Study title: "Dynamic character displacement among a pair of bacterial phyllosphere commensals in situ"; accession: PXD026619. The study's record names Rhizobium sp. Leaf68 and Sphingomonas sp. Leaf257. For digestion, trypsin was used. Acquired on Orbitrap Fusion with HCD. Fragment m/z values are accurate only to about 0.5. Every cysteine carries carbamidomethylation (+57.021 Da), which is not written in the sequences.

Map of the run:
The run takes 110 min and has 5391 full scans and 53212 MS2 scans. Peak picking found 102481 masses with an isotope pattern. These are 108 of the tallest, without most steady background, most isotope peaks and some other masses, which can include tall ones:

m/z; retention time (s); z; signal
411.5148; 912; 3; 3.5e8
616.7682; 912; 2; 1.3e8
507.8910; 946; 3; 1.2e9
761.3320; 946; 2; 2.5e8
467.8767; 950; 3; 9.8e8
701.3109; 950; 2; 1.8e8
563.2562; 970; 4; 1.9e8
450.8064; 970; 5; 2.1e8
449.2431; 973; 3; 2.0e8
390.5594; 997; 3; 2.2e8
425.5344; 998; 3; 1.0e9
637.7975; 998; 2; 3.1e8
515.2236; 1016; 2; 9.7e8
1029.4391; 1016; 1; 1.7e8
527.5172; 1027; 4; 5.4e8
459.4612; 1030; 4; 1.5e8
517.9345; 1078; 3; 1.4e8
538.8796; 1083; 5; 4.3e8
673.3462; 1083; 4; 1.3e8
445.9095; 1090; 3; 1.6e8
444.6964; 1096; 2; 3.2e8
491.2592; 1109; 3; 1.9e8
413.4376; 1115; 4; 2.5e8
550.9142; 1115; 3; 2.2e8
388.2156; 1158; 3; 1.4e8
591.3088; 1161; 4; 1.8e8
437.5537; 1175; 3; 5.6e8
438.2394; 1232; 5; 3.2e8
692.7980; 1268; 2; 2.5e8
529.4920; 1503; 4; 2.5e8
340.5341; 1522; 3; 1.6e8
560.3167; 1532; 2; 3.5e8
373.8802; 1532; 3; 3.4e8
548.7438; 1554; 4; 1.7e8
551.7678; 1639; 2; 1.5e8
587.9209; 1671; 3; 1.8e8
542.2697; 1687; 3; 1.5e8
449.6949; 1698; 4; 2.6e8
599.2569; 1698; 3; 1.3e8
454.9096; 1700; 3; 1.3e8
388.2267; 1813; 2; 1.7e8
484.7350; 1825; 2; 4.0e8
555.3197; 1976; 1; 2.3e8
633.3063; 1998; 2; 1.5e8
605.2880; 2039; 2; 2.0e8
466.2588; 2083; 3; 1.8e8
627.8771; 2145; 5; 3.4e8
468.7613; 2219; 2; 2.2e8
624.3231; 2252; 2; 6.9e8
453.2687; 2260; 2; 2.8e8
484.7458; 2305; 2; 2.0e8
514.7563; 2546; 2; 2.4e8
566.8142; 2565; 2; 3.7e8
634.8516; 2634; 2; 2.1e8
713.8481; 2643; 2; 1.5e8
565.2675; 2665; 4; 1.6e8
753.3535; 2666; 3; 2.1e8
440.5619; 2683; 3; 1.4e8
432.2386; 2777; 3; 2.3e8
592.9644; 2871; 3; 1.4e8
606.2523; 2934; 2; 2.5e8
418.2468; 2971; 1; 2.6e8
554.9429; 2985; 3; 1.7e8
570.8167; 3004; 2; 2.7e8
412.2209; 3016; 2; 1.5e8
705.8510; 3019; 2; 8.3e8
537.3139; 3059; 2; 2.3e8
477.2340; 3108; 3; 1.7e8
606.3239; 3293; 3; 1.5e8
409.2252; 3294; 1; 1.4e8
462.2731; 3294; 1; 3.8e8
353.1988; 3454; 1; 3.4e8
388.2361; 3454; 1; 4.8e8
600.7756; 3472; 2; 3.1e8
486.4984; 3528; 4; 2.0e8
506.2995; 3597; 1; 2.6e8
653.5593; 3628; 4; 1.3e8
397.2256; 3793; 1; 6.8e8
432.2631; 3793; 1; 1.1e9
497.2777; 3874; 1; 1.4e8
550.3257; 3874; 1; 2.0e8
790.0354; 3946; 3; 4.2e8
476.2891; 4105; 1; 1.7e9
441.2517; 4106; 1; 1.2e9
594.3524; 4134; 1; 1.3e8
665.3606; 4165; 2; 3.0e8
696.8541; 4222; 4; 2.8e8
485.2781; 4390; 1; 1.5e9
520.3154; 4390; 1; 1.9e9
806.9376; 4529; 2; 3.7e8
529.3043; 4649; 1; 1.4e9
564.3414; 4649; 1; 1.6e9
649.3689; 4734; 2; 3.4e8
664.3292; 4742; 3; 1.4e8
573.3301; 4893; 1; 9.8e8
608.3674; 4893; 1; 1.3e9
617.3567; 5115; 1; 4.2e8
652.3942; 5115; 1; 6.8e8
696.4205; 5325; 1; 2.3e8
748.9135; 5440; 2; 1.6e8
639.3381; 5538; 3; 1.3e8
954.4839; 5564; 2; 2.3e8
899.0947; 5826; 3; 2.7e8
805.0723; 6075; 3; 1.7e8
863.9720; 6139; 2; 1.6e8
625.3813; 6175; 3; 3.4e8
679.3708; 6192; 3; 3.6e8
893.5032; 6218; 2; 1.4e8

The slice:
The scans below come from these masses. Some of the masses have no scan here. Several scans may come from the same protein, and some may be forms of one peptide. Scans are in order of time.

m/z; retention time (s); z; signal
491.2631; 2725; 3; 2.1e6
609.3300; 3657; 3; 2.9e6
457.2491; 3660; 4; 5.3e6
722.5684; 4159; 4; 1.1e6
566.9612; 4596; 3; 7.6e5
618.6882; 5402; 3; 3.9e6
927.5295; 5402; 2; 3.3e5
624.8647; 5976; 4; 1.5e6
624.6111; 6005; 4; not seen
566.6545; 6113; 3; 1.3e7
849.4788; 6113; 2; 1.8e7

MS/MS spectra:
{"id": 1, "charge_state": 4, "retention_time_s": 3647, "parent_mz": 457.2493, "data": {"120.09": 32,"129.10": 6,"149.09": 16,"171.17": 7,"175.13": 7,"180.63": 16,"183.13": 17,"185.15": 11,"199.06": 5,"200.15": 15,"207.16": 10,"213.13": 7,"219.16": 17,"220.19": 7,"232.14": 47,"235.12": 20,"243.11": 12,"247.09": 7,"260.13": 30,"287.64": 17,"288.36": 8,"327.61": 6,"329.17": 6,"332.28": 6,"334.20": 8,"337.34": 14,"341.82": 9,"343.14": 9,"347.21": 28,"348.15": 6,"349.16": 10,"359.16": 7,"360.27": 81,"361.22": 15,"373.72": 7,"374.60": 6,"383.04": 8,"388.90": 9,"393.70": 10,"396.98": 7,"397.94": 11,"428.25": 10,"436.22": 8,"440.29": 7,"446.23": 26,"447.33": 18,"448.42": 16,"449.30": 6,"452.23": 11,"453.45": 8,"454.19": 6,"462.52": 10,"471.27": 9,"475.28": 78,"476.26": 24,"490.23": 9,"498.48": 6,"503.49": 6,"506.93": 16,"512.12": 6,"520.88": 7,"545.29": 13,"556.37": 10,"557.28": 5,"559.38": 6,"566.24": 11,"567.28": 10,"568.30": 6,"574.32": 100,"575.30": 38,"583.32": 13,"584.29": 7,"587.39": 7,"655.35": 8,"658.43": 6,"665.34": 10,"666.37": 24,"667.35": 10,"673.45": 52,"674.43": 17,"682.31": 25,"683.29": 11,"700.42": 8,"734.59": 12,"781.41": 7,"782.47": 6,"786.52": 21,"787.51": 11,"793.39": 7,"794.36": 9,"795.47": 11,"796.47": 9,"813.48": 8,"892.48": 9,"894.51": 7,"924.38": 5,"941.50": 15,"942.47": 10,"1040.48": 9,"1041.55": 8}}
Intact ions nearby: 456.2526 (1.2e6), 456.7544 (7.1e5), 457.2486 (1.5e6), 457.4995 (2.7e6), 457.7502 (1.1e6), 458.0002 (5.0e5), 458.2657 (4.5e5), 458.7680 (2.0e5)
Candidate peptides:
1. MQVPHNSFVLVVDGRK, 99%
Marked peaks: 120.09 Imm-F, 129.10 y1-H2O, 232.14 a2, 243.11 b2-NH3, 260.13 b2, 337.34 y6^2, 359.16 b3, 360.27 y3, 361.22 y3 M+1, 397.94 b7^2, 428.25 a4, 471.27 b8^2, 475.28 y4, 476.26 y4 M+1, 520.88 b9^2, 556.37 y5-H2O, 574.32 y5, 575.30 y5 M+1, 655.35 y6-H2O, 673.45 y6, 674.43 y6 M+1, 734.59 y13^2, 786.52 y7, 787.51 y7 M+1, 794.36 b7, 924.38 b8-NH3, 941.50 b8, 942.47 b8 M+1, 1040.48 b9

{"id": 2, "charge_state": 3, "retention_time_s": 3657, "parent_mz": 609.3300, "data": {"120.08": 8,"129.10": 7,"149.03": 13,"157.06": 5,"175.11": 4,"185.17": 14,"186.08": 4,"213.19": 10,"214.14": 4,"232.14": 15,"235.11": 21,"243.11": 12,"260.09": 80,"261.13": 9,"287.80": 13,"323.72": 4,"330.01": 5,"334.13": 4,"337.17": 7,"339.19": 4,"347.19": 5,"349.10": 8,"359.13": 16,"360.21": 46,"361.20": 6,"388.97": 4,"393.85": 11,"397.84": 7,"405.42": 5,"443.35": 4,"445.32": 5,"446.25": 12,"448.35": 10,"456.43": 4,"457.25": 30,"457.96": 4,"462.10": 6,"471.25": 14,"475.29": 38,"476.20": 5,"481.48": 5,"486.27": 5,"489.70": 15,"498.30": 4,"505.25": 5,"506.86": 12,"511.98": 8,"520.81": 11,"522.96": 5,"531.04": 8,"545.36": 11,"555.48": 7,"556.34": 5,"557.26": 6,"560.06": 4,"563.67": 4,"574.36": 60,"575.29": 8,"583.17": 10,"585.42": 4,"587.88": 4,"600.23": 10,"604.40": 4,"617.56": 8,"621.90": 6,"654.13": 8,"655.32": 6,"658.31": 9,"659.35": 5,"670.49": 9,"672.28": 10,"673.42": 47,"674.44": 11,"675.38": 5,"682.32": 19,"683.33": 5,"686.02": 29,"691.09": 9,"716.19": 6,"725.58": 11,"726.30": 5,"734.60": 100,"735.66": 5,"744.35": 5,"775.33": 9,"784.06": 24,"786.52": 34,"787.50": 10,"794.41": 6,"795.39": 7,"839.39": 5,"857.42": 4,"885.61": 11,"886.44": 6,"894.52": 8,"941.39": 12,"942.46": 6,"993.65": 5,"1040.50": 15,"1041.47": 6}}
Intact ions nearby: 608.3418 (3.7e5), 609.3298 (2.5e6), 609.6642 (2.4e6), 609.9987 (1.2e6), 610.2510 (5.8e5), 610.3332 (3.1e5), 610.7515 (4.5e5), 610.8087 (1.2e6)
The same neutral mass as scan 1, in a different charge state and at about the same time. Recurring here: scan 1's b9, b9^2, y3, y4, y5, y6, y7 and y13^2.
Candidate peptides:
1. MQVPHNSFVLVVDGRK, 99%
Marked peaks: 120.08 Imm-F, 129.10 y1-H2O, 232.14 a2, 243.11 b2-NH3, 260.09 b2, 287.80 y5^2, 359.13 b3, 360.21 y3, 361.20 y3 M+1, 393.85 y7^2, 443.35 y8^2, 457.25 y4-H2O or y12^3, 471.25 b8^2, 475.29 y4, 476.20 y4 M+1, 520.81 b9^2, 557.26 y5-NH3, 574.36 y5, 673.42 y6, 674.44 y6 M+1, 686.02 y12^2, 725.58 y13-H2O^2 or b13-NH3^2, 734.60 y13^2, 784.06 y14^2, 786.52 y7, 787.50 y7 M+1, 794.41 b7, 885.61 y8, 886.44 y8 M+1, 941.39 b8, 942.46 b8 M+1, 1040.50 b9, 1041.47 b9 M+1

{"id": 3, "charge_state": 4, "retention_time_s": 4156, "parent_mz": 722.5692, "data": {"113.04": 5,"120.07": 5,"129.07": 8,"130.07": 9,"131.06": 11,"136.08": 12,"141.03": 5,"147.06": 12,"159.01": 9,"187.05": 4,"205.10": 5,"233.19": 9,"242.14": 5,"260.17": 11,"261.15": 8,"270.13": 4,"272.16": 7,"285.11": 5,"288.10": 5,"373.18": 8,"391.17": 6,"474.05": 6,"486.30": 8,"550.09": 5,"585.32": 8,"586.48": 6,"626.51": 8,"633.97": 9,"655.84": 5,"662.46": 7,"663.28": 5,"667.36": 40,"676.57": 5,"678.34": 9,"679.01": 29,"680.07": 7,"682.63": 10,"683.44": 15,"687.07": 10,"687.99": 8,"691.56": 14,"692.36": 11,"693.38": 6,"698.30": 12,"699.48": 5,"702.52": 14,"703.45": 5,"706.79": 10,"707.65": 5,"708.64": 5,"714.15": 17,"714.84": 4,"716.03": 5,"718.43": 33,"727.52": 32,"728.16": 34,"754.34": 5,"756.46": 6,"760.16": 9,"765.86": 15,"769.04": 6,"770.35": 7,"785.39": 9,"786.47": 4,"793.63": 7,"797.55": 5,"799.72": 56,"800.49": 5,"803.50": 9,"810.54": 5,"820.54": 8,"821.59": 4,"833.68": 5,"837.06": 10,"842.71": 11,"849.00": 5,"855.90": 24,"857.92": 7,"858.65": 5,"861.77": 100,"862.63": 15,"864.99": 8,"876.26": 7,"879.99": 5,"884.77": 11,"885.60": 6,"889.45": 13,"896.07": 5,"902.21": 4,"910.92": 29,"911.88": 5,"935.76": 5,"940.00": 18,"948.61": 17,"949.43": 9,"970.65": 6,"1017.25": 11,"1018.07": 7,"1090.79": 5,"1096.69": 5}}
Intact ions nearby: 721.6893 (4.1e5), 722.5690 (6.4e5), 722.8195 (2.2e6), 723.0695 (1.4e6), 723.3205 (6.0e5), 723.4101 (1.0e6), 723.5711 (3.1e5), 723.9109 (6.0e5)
Candidate peptides:
1. GTM[Oxidation]GETDFHQQEEDRFAAETAEMLK, 99%
Marked peaks: 120.07 Imm-F, 129.07 y1-H2O, 130.07 y1-NH3, 141.03 b2-H2O, 147.06 y1, 159.01 b2, 242.14 y2-H2O, 260.17 y2, 373.18 y3-H2O, 391.17 y3, 633.97 y11^2, 691.56 y12^2, 718.43 precursor-H2O^4, 727.52 y18^3, 765.86 y19^3, 799.72 y20^3, 820.54 y14^2, 842.71 y21^3, 861.77 y22^3, 884.77 y15^2, 889.45 b15^2, 948.61 y16^2, 1017.25 y17^2

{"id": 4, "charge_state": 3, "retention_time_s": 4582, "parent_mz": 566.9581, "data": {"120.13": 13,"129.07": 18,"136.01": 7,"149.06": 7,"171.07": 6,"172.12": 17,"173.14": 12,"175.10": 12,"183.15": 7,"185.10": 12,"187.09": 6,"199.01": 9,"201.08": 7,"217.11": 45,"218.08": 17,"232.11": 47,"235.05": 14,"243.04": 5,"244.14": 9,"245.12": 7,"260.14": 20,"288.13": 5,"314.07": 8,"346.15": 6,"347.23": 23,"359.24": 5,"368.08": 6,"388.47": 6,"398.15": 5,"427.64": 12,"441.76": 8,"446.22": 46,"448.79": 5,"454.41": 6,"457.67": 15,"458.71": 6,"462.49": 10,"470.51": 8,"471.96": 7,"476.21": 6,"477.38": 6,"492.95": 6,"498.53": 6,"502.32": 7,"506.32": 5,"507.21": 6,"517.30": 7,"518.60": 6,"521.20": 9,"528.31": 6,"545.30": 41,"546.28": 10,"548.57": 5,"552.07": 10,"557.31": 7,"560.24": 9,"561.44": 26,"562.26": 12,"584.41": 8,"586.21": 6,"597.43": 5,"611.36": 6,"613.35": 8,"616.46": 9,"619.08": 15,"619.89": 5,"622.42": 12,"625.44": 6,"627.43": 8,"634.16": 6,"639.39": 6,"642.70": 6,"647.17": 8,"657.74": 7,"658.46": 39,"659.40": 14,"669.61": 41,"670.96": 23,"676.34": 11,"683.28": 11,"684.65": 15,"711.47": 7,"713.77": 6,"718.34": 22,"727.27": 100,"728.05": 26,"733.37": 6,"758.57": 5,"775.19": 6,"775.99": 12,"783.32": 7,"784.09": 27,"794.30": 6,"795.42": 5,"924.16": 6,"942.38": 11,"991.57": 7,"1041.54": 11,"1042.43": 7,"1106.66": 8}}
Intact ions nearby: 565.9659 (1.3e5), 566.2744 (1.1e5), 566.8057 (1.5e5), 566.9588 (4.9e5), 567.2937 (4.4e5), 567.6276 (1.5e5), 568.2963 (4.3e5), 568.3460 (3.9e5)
Relative to scan 1, the neutral mass is about 127.12 Da lighter. Shared peaks include that scan's b2, b3, b7^2 and b9^2. Moved by the same mass, divided by the ion's charge: that scan's y13^2 to 670.96 (y12^2 here).
Candidate peptides:
1. MQVPHN[Deamidated]SFVLVVDGR, 98%
Marked peaks: 120.13 Imm-F, 175.10 y1, 232.11 y2, 243.04 b2-NH3, 260.14 b2, 347.23 y3, 359.24 b3, 398.15 b7^2, 446.22 y4, 521.20 b9^2, 528.31 y5-NH3, 545.30 y5, 546.28 y5 M+1, 613.35 y11-H2O^2, 622.42 y11^2, 627.43 b11^2, 658.46 y6, 659.40 y6 M+1, 670.96 y12^2, 942.38 b8, 991.57 y9, 1041.54 b9, 1042.43 b9 M+1, 1106.66 y10

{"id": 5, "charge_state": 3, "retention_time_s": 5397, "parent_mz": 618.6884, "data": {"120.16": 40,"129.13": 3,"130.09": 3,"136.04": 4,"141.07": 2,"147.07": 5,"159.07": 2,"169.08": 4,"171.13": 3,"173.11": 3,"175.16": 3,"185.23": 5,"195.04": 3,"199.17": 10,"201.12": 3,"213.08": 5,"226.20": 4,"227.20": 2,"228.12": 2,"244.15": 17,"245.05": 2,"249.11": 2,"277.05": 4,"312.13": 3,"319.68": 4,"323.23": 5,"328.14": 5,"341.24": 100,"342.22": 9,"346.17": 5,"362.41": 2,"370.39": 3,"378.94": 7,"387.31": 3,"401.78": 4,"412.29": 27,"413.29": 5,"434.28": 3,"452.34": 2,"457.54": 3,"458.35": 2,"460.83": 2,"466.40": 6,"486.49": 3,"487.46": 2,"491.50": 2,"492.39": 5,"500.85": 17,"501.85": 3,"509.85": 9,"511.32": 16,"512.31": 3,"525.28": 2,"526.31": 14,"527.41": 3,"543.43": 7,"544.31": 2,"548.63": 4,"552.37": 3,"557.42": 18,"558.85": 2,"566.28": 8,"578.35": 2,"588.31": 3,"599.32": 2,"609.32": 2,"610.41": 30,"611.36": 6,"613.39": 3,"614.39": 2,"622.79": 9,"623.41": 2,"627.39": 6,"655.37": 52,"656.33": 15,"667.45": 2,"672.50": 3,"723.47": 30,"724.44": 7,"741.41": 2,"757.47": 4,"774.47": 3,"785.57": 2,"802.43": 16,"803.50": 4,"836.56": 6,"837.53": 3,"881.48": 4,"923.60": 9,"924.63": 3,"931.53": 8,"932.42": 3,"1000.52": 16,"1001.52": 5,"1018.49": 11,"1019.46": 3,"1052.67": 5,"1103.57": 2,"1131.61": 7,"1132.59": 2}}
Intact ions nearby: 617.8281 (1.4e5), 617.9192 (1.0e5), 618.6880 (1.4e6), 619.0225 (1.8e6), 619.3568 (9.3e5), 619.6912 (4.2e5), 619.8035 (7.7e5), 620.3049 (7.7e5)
Candidate peptides:
1. RALANEFESLIVVAPPK, 99%
Marked peaks: 120.16 Imm-F, 147.07 y1, 226.20 y2-H2O, 244.15 y2, 341.24 y3 or b3, 412.29 y4 or b4, 500.85 b9-H2O^2, 509.85 b9^2, 511.32 y5, 512.31 y5 M+1, 526.31 b5, 527.41 b5 M+1, 557.42 b10-H2O^2, 566.28 b10^2, 610.41 y6, 611.36 y6 M+1, 622.79 b11^2, 655.37 b6, 656.33 b6 M+1, 672.50 b12^2, 723.47 y7, 724.44 y7 M+1, 802.43 b7, 803.50 b7 M+1, 836.56 y8, 837.53 y8 M+1, 923.60 y9, 924.63 y9 M+1, 931.53 b8, 932.42 b8 M+1, 1000.52 b9-H2O, 1018.49 b9, 1019.46 b9 M+1, 1052.67 y10, 1131.61 b10, 1132.59 b10 M+1

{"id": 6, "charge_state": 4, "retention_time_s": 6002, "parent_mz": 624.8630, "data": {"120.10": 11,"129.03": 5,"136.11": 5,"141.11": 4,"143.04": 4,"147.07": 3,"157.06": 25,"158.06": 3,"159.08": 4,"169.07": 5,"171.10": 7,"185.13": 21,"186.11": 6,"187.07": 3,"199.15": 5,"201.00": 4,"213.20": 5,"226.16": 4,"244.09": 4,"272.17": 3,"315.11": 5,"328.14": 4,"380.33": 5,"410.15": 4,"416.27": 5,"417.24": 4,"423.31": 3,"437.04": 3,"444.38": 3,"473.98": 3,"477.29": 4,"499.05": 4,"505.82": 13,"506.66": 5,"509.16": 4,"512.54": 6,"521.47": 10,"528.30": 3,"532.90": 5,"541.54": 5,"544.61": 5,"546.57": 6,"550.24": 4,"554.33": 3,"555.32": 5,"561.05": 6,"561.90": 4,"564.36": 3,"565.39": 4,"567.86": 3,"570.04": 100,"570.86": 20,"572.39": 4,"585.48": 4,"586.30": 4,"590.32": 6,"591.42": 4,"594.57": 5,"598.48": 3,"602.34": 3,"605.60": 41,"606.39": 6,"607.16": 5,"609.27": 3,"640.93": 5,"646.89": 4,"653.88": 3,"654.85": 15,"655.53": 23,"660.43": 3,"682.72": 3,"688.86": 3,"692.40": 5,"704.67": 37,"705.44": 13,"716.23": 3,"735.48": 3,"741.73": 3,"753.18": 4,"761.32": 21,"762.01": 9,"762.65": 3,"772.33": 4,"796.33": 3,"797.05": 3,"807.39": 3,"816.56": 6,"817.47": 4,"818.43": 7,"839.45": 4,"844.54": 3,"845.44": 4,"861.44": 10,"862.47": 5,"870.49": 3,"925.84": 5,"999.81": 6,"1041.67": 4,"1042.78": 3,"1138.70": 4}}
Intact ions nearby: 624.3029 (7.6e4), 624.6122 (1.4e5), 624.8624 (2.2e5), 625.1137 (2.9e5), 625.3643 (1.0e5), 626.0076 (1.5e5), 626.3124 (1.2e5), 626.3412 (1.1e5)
Candidate peptides:
1. ALANEFESLIVVAPPKTLGELRK as its M+1 isotope, 99%
Marked peaks: 120.10 Imm-F, 147.07 y1, 157.06 a2, 185.13 b2, 416.27 y3, 521.47 y9^2, 570.04 y10^2, 602.34 y5, 605.60 y11^2, 654.85 y12^2, 704.67 y13^2, 761.32 y14^2, 816.56 y7, 861.44 y16^2, 1041.67 y9, 1138.70 y10

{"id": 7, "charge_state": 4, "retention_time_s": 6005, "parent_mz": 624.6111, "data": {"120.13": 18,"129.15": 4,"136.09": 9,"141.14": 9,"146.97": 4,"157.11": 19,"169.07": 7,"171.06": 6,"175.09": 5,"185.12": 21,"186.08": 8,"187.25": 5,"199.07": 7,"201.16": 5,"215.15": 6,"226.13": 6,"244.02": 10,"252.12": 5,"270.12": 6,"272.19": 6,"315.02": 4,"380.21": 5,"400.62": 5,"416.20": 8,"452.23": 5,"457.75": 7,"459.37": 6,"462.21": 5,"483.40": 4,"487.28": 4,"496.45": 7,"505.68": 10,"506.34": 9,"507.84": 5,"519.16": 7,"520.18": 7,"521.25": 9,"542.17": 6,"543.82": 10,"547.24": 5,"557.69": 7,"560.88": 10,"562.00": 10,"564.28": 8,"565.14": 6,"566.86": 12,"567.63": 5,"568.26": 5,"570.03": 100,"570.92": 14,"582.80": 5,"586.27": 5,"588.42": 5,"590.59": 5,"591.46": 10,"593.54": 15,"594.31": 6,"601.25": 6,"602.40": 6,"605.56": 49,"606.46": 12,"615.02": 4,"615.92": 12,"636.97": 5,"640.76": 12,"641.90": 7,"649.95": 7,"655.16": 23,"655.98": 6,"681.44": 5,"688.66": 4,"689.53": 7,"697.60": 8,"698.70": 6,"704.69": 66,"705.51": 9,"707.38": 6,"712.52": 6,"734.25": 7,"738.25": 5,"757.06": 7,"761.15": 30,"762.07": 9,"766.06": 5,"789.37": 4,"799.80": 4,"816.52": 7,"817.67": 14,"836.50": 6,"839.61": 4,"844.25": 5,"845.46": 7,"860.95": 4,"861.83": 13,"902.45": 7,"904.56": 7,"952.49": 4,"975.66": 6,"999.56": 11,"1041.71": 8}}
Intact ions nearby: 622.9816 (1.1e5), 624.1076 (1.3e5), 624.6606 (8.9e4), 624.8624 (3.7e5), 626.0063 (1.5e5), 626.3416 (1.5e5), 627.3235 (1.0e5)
Candidate peptides:
1. ALANEFESLIVVAPPKTLGELRK, 99%
Marked peaks: 120.13 Imm-F, 146.97 y1, 157.11 a2, 185.12 b2, 416.20 y3, 521.25 y9^2, 570.03 y10^2, 602.40 y5, 605.56 y11^2, 655.16 y12^2, 704.69 y13^2, 761.15 y14^2, 816.52 y7, 817.67 y15^2, 999.56 y18^2, 1041.71 y9

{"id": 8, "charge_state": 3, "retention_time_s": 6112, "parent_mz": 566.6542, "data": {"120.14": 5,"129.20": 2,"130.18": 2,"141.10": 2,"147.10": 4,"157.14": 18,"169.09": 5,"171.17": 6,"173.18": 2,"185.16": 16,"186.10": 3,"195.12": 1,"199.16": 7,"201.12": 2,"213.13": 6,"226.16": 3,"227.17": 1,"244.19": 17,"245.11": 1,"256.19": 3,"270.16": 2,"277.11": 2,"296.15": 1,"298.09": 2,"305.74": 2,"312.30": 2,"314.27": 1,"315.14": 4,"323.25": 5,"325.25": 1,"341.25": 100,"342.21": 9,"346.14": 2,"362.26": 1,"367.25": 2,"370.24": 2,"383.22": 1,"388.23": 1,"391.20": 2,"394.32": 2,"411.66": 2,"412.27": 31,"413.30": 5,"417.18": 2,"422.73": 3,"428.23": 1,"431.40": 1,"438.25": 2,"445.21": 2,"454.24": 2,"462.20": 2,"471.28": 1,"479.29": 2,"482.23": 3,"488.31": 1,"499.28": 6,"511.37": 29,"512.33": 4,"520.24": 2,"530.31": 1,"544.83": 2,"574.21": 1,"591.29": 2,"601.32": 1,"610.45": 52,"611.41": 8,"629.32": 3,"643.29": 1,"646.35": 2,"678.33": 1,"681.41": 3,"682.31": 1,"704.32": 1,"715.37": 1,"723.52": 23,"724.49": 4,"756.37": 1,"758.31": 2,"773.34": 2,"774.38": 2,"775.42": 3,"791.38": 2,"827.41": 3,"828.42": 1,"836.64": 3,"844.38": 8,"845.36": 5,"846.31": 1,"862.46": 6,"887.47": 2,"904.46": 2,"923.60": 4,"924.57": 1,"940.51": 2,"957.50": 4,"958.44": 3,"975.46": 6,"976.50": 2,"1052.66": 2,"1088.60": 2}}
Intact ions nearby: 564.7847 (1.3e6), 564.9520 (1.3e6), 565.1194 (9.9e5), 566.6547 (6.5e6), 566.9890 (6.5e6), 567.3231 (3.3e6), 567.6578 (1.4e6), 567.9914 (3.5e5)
Against scan 5, this peptide measures about 156.10 Da lighter. Shared peaks include scan 5's y1, y2, y5, y6, y7, y8 and y9. Moved by the same mass: scan 5's b6 to 499.28 (b5 here), b7 to 646.35 (b6 here), b8 to 775.42 (b7 here), b9 to 862.46 (b8 here), b10 to 975.46 (b9 here).
Candidate peptides:
1. ALANEFESLIVVAPPK, 99%
Marked peaks: 120.14 Imm-F, 147.10 y1, 157.14 a2, 171.17 y3^2, 185.16 b2, 226.16 y2-H2O, 244.19 y2, 256.19 b3, 305.74 y6^2, 323.25 y3-H2O, 341.25 y3, 412.27 y4, 413.30 y4 M+1, 422.73 b8-H2O^2, 479.29 b9-H2O^2, 482.23 b5-NH3, 499.28 b5, 511.37 y5, 512.33 y5 M+1, 544.83 b10^2, 610.45 y6, 611.41 y6 M+1, 629.32 b6-NH3, 646.35 b6, 723.52 y7, 724.49 y7 M+1, 775.42 b7, 836.64 y8, 844.38 b8-H2O, 862.46 b8, 923.60 y9, 924.57 y9 M+1, 957.50 b9-H2O, 975.46 b9, 976.50 b9 M+1, 1088.60 b10

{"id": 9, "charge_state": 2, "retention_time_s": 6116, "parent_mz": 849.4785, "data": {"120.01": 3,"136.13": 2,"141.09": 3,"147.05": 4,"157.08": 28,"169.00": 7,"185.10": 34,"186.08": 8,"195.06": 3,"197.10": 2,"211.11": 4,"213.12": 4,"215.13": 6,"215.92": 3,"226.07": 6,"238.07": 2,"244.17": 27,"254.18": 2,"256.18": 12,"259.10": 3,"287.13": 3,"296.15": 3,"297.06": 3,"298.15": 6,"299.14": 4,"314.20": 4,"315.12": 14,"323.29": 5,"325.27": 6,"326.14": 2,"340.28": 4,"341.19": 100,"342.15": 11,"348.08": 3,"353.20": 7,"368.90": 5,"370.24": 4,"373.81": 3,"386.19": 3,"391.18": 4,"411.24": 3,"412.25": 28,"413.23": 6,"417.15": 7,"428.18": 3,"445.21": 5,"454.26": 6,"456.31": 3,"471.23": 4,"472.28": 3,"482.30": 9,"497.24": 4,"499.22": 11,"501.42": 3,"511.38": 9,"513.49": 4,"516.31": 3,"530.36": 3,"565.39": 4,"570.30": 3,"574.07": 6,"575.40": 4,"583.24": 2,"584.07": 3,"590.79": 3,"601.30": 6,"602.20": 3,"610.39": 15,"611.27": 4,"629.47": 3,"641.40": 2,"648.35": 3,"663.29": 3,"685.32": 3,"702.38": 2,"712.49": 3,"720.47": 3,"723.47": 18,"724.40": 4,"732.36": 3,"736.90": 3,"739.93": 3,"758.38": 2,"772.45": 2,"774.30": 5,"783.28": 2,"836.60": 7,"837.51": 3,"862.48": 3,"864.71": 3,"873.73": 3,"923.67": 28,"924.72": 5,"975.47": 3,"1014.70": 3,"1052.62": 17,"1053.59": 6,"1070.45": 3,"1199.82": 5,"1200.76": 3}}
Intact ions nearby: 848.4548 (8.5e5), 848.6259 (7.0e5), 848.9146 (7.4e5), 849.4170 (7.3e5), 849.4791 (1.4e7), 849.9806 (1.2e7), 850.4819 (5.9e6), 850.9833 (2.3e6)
Same neutral mass as scan 8, at another charge and at about the same time. Recurring here: scan 8's y2, y3, y4, y5, y6, y7, y8 and y9.
Candidate peptides:
1. ALANEFESLIVVAPPK, 99%
Marked peaks: 120.01 Imm-F, 147.05 y1, 157.08 a2, 185.10 b2, 238.07 b3-H2O, 244.17 y2, 256.18 b3, 341.19 y3, 353.20 b4-NH3, 370.24 b4, 412.25 y4, 413.23 y4 M+1, 471.23 a5, 482.30 b5-NH3, 499.22 b5, 511.38 y5, 610.39 y6, 611.27 y6 M+1, 723.47 y7, 724.40 y7 M+1, 758.38 b7-NH3, 836.60 y8, 837.51 y8 M+1, 862.48 b8, 923.67 y9, 924.72 y9 M+1, 975.47 b9, 1052.62 y10, 1053.59 y10 M+1, 1070.45 b10-H2O

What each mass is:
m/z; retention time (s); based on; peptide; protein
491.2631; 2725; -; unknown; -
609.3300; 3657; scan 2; MQVPHNSFVLVVDGRK; Host attachment protein (A0A147I7I0)
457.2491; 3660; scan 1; MQVPHNSFVLVVDGRK; Host attachment protein (A0A147I7I0)
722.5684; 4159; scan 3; GTM[Oxidation]GETDFHQQEEDRFAAETAEMLK; Host attachment protein (A0A147I7I0)
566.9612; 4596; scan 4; MQVPHN[Deamidated]SFVLVVDGR; Host attachment protein (A0A147I7I0)
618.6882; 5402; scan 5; RALANEFESLIVVAPPK; Host attachment protein (A0A147I7I0)
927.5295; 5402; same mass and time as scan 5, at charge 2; RALANEFESLIVVAPPK; Host attachment protein (A0A147I7I0)
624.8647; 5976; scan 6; ALANEFESLIVVAPPKTLGELRK as its M+1 isotope; Host attachment protein (A0A147I7I0)
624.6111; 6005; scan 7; ALANEFESLIVVAPPKTLGELRK; Host attachment protein (A0A147I7I0)
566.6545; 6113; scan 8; ALANEFESLIVVAPPK; Host attachment protein (A0A147I7I0)
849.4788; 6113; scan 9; ALANEFESLIVVAPPK; Host attachment protein (A0A147I7I0)

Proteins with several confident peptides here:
- Scans 1, 2, 3, 4, 5, 6, 7, 8 and 9: 6 peptides of Host attachment protein (NS319_01850, A0A147I7I0, Sphingomonas sanguinis). These scans cover residues 1-16, 61-85 and 87-110 of its 143 residues.